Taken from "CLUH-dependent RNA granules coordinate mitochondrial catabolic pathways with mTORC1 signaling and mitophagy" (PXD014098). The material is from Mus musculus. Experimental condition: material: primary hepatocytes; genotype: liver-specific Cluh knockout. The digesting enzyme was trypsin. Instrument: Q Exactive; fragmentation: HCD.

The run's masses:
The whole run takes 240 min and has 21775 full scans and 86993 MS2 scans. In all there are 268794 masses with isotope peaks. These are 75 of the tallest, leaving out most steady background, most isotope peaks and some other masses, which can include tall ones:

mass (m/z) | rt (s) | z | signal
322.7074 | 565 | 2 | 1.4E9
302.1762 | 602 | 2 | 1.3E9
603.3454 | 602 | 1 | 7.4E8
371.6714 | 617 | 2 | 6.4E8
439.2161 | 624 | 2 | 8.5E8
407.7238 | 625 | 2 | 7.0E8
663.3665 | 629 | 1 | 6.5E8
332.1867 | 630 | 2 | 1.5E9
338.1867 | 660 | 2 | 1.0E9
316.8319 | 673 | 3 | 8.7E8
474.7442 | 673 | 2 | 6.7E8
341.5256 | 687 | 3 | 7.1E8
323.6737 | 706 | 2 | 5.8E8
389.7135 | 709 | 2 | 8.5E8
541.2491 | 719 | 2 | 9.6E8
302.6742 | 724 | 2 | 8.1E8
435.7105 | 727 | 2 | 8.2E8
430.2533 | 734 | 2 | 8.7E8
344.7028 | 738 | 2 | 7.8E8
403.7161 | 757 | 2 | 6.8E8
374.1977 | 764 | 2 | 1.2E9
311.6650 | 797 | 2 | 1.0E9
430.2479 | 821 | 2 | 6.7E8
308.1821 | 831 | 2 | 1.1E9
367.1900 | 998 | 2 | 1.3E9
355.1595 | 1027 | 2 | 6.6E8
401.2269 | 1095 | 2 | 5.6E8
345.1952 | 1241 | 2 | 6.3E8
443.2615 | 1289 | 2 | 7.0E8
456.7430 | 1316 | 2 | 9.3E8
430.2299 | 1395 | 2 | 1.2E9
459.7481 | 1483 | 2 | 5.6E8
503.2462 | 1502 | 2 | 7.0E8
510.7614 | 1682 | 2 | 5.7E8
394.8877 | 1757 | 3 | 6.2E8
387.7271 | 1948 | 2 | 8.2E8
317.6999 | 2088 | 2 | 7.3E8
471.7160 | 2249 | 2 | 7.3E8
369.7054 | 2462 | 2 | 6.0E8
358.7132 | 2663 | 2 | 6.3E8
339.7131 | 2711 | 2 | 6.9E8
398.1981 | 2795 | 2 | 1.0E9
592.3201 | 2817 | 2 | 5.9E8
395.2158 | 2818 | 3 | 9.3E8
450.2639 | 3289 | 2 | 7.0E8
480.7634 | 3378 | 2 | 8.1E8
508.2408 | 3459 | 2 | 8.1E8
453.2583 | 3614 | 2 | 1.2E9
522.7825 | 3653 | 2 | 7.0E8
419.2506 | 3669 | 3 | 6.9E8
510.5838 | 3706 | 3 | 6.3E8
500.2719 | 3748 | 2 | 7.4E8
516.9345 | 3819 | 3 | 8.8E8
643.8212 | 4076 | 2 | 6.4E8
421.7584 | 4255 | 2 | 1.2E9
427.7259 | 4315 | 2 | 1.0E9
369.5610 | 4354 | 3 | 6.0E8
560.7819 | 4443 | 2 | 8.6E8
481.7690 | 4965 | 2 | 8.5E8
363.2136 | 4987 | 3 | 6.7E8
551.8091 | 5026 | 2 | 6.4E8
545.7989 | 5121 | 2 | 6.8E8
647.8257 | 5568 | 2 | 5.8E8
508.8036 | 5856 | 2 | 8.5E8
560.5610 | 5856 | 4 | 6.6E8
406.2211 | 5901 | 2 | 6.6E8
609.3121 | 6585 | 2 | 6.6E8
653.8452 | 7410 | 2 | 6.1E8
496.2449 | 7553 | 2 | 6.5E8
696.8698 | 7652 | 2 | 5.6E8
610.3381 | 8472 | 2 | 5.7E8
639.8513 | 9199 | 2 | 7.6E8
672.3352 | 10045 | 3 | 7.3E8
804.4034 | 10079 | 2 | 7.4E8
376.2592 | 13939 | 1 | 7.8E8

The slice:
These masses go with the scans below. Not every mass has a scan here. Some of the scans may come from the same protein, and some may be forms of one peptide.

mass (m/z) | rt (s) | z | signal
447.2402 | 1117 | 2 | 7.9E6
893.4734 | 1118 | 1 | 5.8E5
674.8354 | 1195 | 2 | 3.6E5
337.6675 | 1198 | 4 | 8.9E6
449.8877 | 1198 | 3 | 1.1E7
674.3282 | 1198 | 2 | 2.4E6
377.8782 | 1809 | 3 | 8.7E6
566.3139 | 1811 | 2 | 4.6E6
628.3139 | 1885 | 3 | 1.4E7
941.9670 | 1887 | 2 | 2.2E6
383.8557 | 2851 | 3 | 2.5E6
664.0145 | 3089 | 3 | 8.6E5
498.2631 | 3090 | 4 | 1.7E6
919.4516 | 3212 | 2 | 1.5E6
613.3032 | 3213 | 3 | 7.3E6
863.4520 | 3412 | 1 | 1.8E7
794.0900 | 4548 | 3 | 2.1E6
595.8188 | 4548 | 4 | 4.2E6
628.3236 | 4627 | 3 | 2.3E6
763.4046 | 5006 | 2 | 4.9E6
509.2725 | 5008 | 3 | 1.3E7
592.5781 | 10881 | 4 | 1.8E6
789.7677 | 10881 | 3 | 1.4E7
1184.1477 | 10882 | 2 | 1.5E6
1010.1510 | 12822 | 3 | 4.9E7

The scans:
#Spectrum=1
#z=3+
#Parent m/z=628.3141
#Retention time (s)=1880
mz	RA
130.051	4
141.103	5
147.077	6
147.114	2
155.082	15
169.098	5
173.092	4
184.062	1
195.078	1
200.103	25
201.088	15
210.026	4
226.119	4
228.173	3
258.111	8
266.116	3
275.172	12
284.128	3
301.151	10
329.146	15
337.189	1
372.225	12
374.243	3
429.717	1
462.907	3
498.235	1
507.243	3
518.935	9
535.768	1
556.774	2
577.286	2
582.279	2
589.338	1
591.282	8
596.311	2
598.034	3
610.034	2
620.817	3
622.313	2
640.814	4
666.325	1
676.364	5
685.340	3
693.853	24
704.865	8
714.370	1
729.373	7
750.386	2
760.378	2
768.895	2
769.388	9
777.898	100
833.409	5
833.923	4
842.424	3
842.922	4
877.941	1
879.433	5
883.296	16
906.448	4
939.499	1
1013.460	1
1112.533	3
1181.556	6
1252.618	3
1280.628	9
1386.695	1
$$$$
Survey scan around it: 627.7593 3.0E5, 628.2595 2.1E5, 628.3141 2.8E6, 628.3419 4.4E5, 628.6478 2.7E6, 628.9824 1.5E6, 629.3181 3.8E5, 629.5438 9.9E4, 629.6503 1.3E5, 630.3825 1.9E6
Match: AGAEPAPERQAESSQVKQ, almost certain
Protein: Kininogen 2 (Kng2, A0A338P699)
Peak identities:
mz,ion
777.898,y14++
200.103,b3
693.853,y12++
201.088,int(AE)
329.146,b4
275.172,y2
301.151,a4
769.388,y14-NH3++
258.111,int(GAE)
729.373,y13++
147.077,y1
141.103,int(PA-CO)
676.364,y6
169.098,int(PA)
879.433,b9
833.409,y15-H2O++
842.922,y15++ isotope
173.092,int(AE-CO)
906.448,y17++
130.051,y1-NH3
842.424,y15++
374.243,y3
685.340,y12-NH3++
228.173,int(VK)
768.895,y14-H2O++
622.313,prec-H2O+++
877.941,y16++
429.717,y8-H2O++
1386.695,y12

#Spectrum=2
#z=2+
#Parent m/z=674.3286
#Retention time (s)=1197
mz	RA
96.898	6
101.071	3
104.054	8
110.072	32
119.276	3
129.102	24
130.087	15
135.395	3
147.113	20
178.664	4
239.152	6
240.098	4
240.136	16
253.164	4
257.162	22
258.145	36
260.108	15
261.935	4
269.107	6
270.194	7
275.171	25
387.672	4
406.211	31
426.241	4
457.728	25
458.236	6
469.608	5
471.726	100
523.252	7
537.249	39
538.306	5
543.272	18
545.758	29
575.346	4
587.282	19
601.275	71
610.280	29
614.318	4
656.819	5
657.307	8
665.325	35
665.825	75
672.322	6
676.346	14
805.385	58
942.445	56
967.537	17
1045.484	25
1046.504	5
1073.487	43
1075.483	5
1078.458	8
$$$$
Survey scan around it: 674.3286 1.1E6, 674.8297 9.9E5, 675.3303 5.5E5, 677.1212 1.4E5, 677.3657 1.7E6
Match: IRNYEEHMQK, almost certain
Protein: Small ribosomal subunit protein uS15m (Mrps15, Q9DC71)
Peak identities:
mz,ion
471.726,b7++
665.825,prec-NH3++
601.275,b9++
805.385,b6
942.445,b7
1073.487,b8
537.249,b8++
258.145,y2-NH3
665.325,prec-H2O++
110.072,imm(H)
406.211,y3
275.171,y2
1045.484,a8
129.102,y1-H2O
257.162,y2-H2O
147.113,y1
543.272,y4
130.087,y1-NH3
260.108,int(MQ)
676.346,b5
104.054,imm(M)
1078.458,y8
270.194,b2
672.322,y5
269.107,int(HM)
253.164,b2-NH3
101.071,imm(Q)

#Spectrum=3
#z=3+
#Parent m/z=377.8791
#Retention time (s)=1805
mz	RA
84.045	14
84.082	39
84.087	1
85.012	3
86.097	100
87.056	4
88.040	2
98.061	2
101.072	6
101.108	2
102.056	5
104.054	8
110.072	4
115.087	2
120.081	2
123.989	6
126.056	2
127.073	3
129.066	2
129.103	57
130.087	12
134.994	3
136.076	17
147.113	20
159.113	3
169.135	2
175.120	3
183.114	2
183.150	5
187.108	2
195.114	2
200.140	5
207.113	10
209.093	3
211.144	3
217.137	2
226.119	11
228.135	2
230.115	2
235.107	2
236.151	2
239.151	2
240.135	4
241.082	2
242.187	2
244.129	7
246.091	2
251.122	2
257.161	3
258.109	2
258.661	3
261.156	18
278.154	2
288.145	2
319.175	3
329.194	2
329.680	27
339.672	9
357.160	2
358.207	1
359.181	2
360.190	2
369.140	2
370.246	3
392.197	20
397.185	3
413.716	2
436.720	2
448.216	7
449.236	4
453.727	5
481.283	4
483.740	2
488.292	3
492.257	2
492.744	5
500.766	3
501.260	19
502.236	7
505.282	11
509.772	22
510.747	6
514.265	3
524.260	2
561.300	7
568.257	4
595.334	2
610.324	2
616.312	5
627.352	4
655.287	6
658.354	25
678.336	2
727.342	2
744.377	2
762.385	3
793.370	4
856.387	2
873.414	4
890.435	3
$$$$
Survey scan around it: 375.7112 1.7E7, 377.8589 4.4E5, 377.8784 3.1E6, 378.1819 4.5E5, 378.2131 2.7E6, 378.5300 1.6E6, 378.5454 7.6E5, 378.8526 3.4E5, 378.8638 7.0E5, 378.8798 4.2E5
Match: IKQEQLMNK, almost certain
Protein: Small ribosomal subunit protein uS15m (Mrps15, Q9DC71)
Peak identities:
mz,ion
86.097,imm(L/I)
129.103,y1-H2O
84.082,imm(K-NH3)
509.772,y8++
147.113,y1
392.197,y3
501.260,y8-NH3++
261.156,y2
84.045,imm(E-H2O)
130.087,y1-NH3
505.282,y4
104.054,imm(M)
502.236,int(EQLM)
244.129,y2-NH3
101.072,imm(Q)
102.056,imm(E)
616.312,y5-NH3
87.056,imm(N)
481.283,b4-H2O
873.414,y7-NH3
627.352,b5
762.385,y6
890.435,y7
370.246,b3
500.766,y8-H2O++
514.265,int(KQEQ)
101.108,imm(K)
610.324,b5-NH3
744.377,y6-H2O
436.720,y7-H2O++
242.187,b2

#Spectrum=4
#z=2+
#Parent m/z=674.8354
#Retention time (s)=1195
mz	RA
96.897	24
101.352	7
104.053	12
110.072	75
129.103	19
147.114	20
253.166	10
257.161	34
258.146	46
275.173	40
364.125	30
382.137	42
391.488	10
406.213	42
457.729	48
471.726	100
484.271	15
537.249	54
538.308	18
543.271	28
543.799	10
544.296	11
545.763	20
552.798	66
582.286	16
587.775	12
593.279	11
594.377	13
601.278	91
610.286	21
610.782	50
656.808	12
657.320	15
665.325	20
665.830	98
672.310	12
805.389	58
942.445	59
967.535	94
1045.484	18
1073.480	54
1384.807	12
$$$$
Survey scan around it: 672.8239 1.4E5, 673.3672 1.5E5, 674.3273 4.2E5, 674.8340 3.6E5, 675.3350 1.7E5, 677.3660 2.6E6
Match: IRNYEEHMQK via the M+1 peak, highly likely
Protein: Small ribosomal subunit protein uS15m (Mrps15, Q9DC71)
Peak identities:
mz,ion
471.726,b7++
665.830,prec-H2O++ isotope
601.278,b9++
110.072,imm(H)
942.445,b7
805.389,b6
1073.480,b8
537.249,b8++
258.146,y2-NH3
406.213,y3
275.173,y2
257.161,y2-H2O
543.271,y4
147.114,y1
665.325,prec-H2O++
129.103,y1-H2O
1045.484,a8
104.053,imm(M)
672.310,y5
253.166,b2-NH3

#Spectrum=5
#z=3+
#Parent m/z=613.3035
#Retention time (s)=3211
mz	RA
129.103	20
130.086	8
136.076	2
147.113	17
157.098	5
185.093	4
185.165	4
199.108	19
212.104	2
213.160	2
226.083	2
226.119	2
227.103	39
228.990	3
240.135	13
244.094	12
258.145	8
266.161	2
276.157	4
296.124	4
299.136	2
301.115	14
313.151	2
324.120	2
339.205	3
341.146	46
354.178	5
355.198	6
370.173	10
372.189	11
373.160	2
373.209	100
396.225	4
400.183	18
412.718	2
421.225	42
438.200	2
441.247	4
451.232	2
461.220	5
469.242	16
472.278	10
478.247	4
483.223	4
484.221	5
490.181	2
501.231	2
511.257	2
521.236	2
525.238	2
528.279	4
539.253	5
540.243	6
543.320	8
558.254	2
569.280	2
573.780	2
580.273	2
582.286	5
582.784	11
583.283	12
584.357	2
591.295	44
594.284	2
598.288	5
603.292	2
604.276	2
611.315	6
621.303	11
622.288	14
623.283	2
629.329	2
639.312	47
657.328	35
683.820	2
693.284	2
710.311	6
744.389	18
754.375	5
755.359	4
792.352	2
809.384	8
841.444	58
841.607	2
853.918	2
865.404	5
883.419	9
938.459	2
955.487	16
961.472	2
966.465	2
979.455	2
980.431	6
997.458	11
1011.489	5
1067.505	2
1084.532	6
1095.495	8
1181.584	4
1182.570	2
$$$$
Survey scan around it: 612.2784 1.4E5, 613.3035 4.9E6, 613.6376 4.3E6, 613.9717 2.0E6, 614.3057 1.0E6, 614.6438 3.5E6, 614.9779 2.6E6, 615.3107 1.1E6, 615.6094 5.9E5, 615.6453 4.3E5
Match: EKNEGVPENPSNAVPEK, almost certain
Protein: Small ribosomal subunit protein uS15m (Mrps15, Q9DC71)
Peak identities:
mz,ion
373.209,y3
841.444,y8
639.312,b6-H2O
341.146,int(PEN)
591.295,y11++
421.225,y8++
227.103,int(PE)
657.328,b6
129.103,y1-H2O
199.108,int(PE-CO)
400.183,int(NEGV)
744.389,y7
147.113,y1
955.487,y9
469.242,y9-H2O++
301.115,int(NEG)
240.135,b2-H2O
244.094,int(NE)
583.283,y11-NH3++ isotope
372.189,b3
997.458,b9
582.784,y11-NH3++
370.173,int(PSNA)
472.278,y4
883.419,b8
130.086,y1-NH3
258.145,b2
543.320,y5
1084.532,y10
355.198,y3-H2O
540.243,b5-H2O
980.431,b9-NH3
582.286,y11-H2O++
157.098,int(GV)
539.253,b10-NH3++
354.178,b3-H2O
754.375,b7
865.404,b8-H2O
276.157,y2
478.247,y9++
483.223,b4-H2O
1181.584,y11
185.093,int(PS)
212.104,int(NP)
629.329,a6
299.136,int(NPS)
558.254,b5
979.455,b9-H2O
226.083,int(NE-H2O)
938.459,y9-NH3
1067.505,y10-NH3
438.200,int(PENP)
683.820,b13++
501.231,b4

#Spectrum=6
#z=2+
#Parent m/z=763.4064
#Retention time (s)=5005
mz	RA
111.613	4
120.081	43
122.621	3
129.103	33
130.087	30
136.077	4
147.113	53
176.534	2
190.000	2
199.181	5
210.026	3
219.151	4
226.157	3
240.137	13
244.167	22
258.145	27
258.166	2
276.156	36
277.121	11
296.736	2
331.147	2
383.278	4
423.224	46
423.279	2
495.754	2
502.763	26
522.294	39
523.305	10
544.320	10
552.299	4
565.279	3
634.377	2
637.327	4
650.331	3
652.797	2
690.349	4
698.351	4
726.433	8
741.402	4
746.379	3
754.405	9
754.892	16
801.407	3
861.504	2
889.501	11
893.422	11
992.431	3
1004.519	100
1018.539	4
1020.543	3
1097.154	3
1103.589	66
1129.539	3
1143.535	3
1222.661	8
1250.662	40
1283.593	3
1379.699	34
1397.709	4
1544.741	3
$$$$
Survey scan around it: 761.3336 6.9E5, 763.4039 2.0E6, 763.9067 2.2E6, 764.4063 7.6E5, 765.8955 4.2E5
Match: ILRQTNYDVFEK, almost certain
Protein: Small ribosomal subunit protein uS15m (Mrps15, Q9DC71)
Peak identities:
mz,ion
1004.519,b8
1103.589,b9
147.113,y1
423.224,y3
120.081,imm(F)
1250.662,b10
522.294,y4
276.156,y2
1379.699,b11
129.103,y1-H2O
130.087,y1-NH3
258.145,y2-H2O
502.763,b8++
754.892,prec-NH3++
889.501,b7
277.121,int(FE)
754.405,prec-H2O++
1222.661,a10
726.433,b6
199.181,a2
637.327,y5
552.299,b9++
690.349,b11++
698.351,y11-NH3++
383.278,b3
136.077,imm(Y)
1143.535,y9

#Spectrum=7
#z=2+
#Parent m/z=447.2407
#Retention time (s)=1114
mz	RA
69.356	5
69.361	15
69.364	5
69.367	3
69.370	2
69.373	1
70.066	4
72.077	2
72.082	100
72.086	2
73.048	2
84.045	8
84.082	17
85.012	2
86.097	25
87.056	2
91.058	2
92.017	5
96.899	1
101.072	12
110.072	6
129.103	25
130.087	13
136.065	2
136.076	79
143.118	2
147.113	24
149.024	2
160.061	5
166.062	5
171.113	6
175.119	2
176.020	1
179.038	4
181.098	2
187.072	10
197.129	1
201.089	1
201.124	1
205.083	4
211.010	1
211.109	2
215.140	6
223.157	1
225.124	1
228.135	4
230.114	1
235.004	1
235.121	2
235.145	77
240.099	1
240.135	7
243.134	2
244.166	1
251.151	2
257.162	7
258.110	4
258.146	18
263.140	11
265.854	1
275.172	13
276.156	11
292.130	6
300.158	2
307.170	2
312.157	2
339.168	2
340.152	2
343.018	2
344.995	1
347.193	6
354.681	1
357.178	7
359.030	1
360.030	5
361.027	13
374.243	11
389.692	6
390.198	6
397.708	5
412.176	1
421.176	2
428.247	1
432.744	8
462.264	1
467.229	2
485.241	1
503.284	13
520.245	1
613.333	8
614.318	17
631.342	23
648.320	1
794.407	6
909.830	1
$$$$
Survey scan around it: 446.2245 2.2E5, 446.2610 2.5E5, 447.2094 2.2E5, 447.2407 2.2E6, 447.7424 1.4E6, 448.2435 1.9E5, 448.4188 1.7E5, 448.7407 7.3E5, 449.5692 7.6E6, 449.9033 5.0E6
Match: VYQEVQK, almost certain
Protein: Small ribosomal subunit protein uS15m (Mrps15, Q9DC71)
Peak identities:
mz,ion
72.082,imm(V)
136.076,imm(Y)
235.145,a2
129.103,y1-H2O
147.113,y1
631.342,y5
258.146,y2-NH3
614.318,y5-NH3
84.082,imm(K-NH3)
503.284,y4
130.087,y1-NH3
275.172,y2
101.072,imm(Q)
374.243,y3
263.140,b2
613.333,y5-H2O
84.045,imm(E-H2O)
357.178,int(QEV)
257.162,y2-H2O
794.407,y6
292.130,int(YQ)
397.708,y6++
228.135,int(VQ)
258.110,int(QE)
339.168,int(QEV-H2O)
307.170,y5-H2O++
421.176,int(YQE)
240.099,int(QE-H2O)
520.245,b4
230.114,int(QE-CO)

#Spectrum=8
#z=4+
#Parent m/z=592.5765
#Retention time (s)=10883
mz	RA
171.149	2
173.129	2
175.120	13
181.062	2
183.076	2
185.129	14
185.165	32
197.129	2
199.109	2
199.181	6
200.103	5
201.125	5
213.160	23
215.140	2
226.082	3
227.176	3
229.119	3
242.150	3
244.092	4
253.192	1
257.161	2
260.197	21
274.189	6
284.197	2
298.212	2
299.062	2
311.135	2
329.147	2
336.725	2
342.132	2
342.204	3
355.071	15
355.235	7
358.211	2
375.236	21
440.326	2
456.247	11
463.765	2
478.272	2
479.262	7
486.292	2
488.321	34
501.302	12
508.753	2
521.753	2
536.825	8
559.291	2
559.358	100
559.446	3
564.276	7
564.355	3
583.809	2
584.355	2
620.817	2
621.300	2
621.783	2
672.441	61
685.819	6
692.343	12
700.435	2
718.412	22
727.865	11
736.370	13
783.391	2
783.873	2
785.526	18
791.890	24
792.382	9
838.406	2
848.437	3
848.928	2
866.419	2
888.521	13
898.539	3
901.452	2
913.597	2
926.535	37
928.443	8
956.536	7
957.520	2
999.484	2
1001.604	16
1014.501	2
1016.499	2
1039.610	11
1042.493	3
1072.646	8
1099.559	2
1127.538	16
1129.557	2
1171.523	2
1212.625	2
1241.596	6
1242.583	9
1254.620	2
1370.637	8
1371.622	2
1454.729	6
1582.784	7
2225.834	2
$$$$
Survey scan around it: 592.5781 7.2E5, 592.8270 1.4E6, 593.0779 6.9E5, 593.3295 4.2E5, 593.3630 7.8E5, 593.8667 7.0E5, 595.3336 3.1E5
Match: IVENPEDSRTLEAQIIALTVR, almost certain
Protein: Small ribosomal subunit protein uS15m (Mrps15, Q9DC71)
Peak identities:
mz,ion
559.358,y5
672.441,y6
488.321,y4
185.165,a2
791.890,b14++
213.160,b2
375.236,y3
785.526,y7
185.129,int(IA)
175.120,y1
692.343,b12++
456.247,b4
727.865,b13++
956.536,y17++
355.235,int(QII)
1582.784,b14
199.181,int(II-CO)
1454.729,b13
274.189,y2
201.125,int(TV)
200.103,int(AQ)
244.092,int(EN)
848.437,b15++
342.204,b3
226.082,int(EN-H2O)
227.176,int(II)
242.150,int(QI)
229.119,int(VE)
329.147,int(EAQ)
298.212,int(IIA)
342.132,int(PED)
1254.620,b11
173.129,int(TV-CO)
913.597,y8
783.391,b14-NH3++
336.725,y6++
257.161,y2-NH3
358.211,y3-NH3
215.140,int(TL)
197.129,int(TL-H2O)
311.135,int(EAQ-H2O)

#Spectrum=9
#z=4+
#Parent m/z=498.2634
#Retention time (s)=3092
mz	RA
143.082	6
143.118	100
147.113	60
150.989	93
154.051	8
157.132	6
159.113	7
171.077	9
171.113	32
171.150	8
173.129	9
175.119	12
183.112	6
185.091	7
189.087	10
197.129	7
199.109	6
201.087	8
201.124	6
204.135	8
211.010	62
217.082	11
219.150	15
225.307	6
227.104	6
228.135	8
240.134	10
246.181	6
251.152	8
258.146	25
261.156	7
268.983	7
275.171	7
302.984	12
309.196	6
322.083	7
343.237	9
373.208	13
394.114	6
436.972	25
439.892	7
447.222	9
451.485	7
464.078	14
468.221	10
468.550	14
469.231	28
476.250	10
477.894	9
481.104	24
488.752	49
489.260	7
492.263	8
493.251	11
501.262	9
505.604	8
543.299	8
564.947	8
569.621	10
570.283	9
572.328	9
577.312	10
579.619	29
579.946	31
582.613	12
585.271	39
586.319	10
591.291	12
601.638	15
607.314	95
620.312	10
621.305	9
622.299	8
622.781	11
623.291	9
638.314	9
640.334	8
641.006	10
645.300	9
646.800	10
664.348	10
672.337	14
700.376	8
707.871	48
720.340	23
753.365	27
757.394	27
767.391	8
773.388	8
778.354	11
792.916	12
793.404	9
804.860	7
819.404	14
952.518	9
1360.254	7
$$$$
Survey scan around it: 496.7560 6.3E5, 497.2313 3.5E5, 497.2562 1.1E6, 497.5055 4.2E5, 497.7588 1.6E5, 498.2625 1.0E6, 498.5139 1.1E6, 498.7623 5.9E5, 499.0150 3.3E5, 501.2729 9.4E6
Match: AVLQREHISHVENAMQK, almost certain
Protein: Thioredoxin domain-containing protein 11 (Txndc11, Q8K2W3)
Peak identities:
mz,ion
143.118,a2
607.314,y15+++
147.113,y1
171.113,b2
757.394,b13++
258.146,y2-NH3
720.340,y6
819.404,y7
792.916,b14++
591.291,y5
586.319,b10++
577.312,b10-H2O++
569.621,y14+++
570.283,y10-NH3++
638.314,y11-H2O++
640.334,y16+++
700.376,b12++
275.171,y2

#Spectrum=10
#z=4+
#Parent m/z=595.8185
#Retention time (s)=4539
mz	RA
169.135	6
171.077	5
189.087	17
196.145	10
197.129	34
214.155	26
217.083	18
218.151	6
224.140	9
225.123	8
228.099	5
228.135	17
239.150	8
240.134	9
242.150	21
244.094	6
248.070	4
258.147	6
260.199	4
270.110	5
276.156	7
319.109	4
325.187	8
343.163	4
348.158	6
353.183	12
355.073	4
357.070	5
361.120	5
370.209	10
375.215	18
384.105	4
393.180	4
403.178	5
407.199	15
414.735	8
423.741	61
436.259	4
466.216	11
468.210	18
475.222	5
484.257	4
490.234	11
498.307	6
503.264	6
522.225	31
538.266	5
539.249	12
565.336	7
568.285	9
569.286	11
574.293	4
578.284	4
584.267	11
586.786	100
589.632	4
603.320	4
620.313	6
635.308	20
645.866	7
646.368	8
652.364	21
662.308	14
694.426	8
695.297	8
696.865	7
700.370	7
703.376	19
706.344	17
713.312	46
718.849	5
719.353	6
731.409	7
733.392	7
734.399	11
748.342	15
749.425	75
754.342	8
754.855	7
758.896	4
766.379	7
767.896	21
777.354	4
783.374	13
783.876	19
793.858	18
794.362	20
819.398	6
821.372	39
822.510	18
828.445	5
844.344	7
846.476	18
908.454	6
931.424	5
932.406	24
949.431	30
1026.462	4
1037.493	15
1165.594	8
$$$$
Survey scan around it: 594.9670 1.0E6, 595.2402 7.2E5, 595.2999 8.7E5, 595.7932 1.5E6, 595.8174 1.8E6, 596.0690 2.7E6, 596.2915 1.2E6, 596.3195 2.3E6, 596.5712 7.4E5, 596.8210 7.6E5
Match: AAVQKPVQPKQDDEPPSSAFIK, almost certain
Protein: Small ribosomal subunit protein uS15m (Mrps15, Q9DC71)
Peak identities:
mz,ion
749.425,y7
423.741,y8++
713.312,int(PKQDDE)
214.155,a3
652.364,y6
242.150,b3
767.896,b14++
703.376,b13++
375.215,y7++
846.476,y8
353.183,b4-NH3
490.234,int(PSSAF)
584.267,int(PKQDD)
370.209,b4
224.140,b3-H2O
646.368,b12++ isotope
694.426,b7
414.735,y8-H2O++
325.187,int(PVQ)
731.409,y7-H2O
645.866,b12++
565.336,y5
908.454,b17++
498.307,b5
758.896,b14-H2O++
393.180,int(SSAF)
343.163,int(PSSA)
260.199,y2

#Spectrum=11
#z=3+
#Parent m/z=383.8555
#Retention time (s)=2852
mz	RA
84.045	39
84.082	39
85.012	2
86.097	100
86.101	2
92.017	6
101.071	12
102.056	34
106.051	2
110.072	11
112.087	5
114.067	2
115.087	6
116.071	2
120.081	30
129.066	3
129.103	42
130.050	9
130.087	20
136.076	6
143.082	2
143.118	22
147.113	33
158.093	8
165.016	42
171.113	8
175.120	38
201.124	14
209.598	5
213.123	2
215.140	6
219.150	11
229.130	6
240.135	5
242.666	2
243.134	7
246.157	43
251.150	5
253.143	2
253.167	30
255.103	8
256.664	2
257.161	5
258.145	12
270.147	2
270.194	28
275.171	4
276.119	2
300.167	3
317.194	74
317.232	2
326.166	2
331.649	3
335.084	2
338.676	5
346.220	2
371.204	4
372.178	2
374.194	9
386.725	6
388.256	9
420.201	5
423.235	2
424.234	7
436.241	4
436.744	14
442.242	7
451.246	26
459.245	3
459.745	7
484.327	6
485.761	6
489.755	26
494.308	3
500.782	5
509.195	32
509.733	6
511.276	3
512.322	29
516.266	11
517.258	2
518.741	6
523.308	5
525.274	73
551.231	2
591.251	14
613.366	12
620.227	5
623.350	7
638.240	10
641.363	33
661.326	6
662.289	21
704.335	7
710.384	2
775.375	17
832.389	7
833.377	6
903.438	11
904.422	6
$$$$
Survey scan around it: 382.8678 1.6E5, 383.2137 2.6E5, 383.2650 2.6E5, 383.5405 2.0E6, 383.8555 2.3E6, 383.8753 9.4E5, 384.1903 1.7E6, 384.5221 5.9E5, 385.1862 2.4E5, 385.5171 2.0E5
Match: no confident match

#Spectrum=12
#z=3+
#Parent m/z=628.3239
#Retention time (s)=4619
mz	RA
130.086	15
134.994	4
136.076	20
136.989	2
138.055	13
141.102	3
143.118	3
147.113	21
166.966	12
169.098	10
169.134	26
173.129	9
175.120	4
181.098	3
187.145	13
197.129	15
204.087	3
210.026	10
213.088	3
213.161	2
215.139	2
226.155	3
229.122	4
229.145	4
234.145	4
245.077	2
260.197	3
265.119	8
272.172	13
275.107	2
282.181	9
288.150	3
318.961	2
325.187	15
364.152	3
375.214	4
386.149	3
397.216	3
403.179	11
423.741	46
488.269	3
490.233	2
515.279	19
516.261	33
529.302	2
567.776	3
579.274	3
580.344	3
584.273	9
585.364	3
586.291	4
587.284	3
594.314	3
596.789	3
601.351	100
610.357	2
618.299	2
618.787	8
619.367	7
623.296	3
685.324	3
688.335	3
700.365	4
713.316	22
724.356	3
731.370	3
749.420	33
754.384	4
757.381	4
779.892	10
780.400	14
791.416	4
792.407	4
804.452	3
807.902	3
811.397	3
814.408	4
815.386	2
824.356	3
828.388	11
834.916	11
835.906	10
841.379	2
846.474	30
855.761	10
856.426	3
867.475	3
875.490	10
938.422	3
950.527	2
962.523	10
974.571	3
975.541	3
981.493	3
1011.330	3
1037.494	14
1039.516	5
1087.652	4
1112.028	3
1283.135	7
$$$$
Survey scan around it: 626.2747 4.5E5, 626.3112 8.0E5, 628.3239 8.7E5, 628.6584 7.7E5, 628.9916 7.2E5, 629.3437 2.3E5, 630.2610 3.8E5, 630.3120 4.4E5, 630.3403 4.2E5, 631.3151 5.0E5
Relative to scan 10, this peptide measures about 497.30 Da lighter. The peaks in common include scan 10's y2, y7, y7++, y8 and y8++. Moved by the same mass, divided by the ion's charge: that scan's b7 to 197.129 (b2 here), b12++ to 397.216 (b7++ here).
Match: PVQPKQDDEPPSSAFIK, almost certain
Protein: Small ribosomal subunit protein uS15m (Mrps15, Q9DC71)
Peak identities:
mz,ion
423.741,y8++
749.420,y7
846.474,y8
169.134,a2
713.316,int(PKQDDE)
147.113,y1
325.187,b3
130.086,y1-NH3
197.129,b2
780.400,y14++ isotope
1037.494,b9
834.916,y15-H2O++
779.892,y14++
584.273,int(PKQDD)
375.214,y7++
397.216,b7++
260.197,y2
567.776,b10++
587.284,int(PPSSAF)
731.370,y13++
490.233,int(PSSAF)

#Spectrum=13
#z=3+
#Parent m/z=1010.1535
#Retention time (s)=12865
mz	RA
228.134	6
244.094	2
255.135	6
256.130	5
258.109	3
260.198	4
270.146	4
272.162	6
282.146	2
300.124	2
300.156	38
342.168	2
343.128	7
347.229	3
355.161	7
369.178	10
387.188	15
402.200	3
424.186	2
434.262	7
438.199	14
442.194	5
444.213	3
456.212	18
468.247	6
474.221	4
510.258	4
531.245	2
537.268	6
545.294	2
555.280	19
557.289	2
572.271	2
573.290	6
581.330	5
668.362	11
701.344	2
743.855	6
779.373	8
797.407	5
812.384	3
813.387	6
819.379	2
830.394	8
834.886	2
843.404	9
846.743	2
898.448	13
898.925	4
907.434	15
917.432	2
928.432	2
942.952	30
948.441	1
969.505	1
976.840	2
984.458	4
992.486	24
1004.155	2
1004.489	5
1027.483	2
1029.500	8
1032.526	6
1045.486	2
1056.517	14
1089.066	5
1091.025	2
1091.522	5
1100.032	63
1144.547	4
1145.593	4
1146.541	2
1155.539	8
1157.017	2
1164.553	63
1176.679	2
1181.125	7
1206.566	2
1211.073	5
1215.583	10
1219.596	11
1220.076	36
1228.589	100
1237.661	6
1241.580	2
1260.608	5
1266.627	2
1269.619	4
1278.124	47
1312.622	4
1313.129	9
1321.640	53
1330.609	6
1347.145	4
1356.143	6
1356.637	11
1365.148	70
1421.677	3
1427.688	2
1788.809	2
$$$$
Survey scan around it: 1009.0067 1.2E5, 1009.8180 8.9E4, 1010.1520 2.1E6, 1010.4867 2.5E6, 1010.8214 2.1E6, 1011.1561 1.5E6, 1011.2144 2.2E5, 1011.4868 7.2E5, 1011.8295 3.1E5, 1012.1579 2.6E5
Match: no reliable match

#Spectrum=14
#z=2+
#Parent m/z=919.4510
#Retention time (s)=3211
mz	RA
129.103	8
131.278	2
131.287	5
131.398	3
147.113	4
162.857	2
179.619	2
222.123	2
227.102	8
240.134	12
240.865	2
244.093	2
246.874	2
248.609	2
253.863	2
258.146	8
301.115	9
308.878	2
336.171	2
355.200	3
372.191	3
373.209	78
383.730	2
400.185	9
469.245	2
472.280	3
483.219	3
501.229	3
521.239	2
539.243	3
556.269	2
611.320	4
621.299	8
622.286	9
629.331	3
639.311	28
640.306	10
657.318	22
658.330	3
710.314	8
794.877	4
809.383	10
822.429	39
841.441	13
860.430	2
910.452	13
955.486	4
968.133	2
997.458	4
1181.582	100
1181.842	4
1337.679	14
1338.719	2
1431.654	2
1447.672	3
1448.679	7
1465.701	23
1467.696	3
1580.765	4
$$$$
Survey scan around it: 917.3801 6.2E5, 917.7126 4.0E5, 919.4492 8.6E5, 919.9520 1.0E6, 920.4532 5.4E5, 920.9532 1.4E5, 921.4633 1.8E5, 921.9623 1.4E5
The same neutral mass as scan 5, at another charge and at about the same time. The peaks in common include scan 5's b6, b9, y1, y3, y4, y8, y9 and y11.
Match: EKNEGVPENPSNAVPEK, almost certain
Protein: Small ribosomal subunit protein uS15m (Mrps15, Q9DC71)
Peak identities:
mz,ion
1181.582,y11
373.209,y3
639.311,b6-H2O
1465.701,b14
657.318,b6
1337.679,y13
841.441,y8
910.452,prec-H2O++
240.134,b2-H2O
640.306,b6-NH3
301.115,int(NEG)
400.185,int(NEGV)
227.102,int(PE)
129.103,y1-H2O
258.146,b2
1448.679,b14-NH3
955.486,y9
1580.765,y15
147.113,y1
997.458,b9
372.191,b3
629.331,a6
355.200,y3-H2O
1447.672,b14-H2O
483.219,b4-H2O
501.229,b4
472.280,y4
539.243,b10-NH3++
244.093,int(NE)
469.245,y9-H2O++

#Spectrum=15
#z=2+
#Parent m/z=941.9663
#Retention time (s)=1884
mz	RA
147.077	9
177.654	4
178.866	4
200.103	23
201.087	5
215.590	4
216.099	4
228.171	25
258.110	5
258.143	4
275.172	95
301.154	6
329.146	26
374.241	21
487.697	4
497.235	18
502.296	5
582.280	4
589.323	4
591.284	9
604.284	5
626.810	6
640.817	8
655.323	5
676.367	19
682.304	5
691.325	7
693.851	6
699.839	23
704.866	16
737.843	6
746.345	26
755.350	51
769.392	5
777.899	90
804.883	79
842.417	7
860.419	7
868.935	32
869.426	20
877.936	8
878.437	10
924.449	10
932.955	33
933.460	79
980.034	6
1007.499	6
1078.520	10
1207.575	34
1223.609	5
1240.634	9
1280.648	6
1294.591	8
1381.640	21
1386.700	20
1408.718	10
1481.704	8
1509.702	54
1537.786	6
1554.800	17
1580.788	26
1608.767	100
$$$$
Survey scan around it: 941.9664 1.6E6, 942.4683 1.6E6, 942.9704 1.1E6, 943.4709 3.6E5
Same neutral mass as scan 1, in a different charge state and at about the same time. The peaks in common include scan 1's y2, y3, y6, y12, y12++, y14++, y15++ and y16++.
Match: AGAEPAPERQAESSQVKQ, almost certain
Protein: Kininogen 2 (Kng2, A0A338P699)
Peak identities:
mz,ion
1608.767,b16
275.172,y2
777.899,y14++
933.460,prec-NH3++
804.883,b16++
1509.702,b15
755.350,b15++
1207.575,b12
932.955,prec-H2O++
868.935,b17++
746.345,b15-H2O++
329.146,b4
228.171,int(VK)
200.103,b3
374.241,y3
1381.640,b14
1386.700,y12
869.426,y16-NH3++
676.367,y6
497.235,b6
1554.800,y14
1078.520,b11
878.437,y16++ isotope
147.077,y1
1481.704,a15
877.936,y16++
1294.591,b13
842.417,y15++
860.419,b17-NH3++
691.325,b14++
693.851,y12++
1007.499,b10
1537.786,y14-NH3
258.110,int(GAE)
769.392,y14-NH3++
502.296,y4
201.087,int(AE)
604.284,b12++
216.099,int(SQ)
258.143,y2-NH3
589.323,y5

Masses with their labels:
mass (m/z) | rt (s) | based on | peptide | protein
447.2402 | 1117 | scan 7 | VYQEVQK | Mrps15
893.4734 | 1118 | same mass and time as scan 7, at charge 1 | VYQEVQK | Mrps15
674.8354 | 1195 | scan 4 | IRNYEEHMQK via the M+1 peak | Mrps15
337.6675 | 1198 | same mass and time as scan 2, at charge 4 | IRNYEEHMQK | Mrps15
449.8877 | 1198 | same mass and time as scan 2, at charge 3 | IRNYEEHMQK | Mrps15
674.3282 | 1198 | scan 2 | IRNYEEHMQK | Mrps15
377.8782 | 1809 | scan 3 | IKQEQLMNK | Mrps15
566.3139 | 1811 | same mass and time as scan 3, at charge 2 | IKQEQLMNK | Mrps15
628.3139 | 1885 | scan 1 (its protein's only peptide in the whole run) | AGAEPAPERQAESSQVKQ | Kng2 (rests on one peptide)
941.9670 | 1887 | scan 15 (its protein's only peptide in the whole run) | AGAEPAPERQAESSQVKQ | Kng2 (rests on one peptide)
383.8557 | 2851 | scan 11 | not assigned | -
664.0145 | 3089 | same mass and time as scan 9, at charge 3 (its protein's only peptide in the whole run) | AVLQREHISHVENAMQK | Txndc11 (rests on one peptide)
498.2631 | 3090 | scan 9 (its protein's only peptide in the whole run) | AVLQREHISHVENAMQK | Txndc11 (rests on one peptide)
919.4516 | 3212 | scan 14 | EKNEGVPENPSNAVPEK | Mrps15
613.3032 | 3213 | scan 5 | EKNEGVPENPSNAVPEK | Mrps15
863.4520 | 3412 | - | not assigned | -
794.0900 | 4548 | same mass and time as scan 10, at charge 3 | AAVQKPVQPKQDDEPPSSAFIK | Mrps15
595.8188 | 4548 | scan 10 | AAVQKPVQPKQDDEPPSSAFIK | Mrps15
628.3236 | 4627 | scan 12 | PVQPKQDDEPPSSAFIK | Mrps15
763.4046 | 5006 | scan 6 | ILRQTNYDVFEK | Mrps15
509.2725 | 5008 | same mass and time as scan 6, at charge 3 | ILRQTNYDVFEK | Mrps15
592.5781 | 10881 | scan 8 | IVENPEDSRTLEAQIIALTVR | Mrps15
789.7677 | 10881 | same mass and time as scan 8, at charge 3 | IVENPEDSRTLEAQIIALTVR | Mrps15
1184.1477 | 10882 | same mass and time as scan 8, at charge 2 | IVENPEDSRTLEAQIIALTVR | Mrps15
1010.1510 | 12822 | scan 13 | not assigned | -

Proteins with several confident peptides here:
- Scans 2, 3, 4, 5, 6, 7, 8, 10, 12 and 14: 8 peptides of Small ribosomal subunit protein uS15m (Mrps15, Q9DC71). These scans cover residues 53-74, 107-146, 170-181, 214-220 and 238-254 of its 258 residues.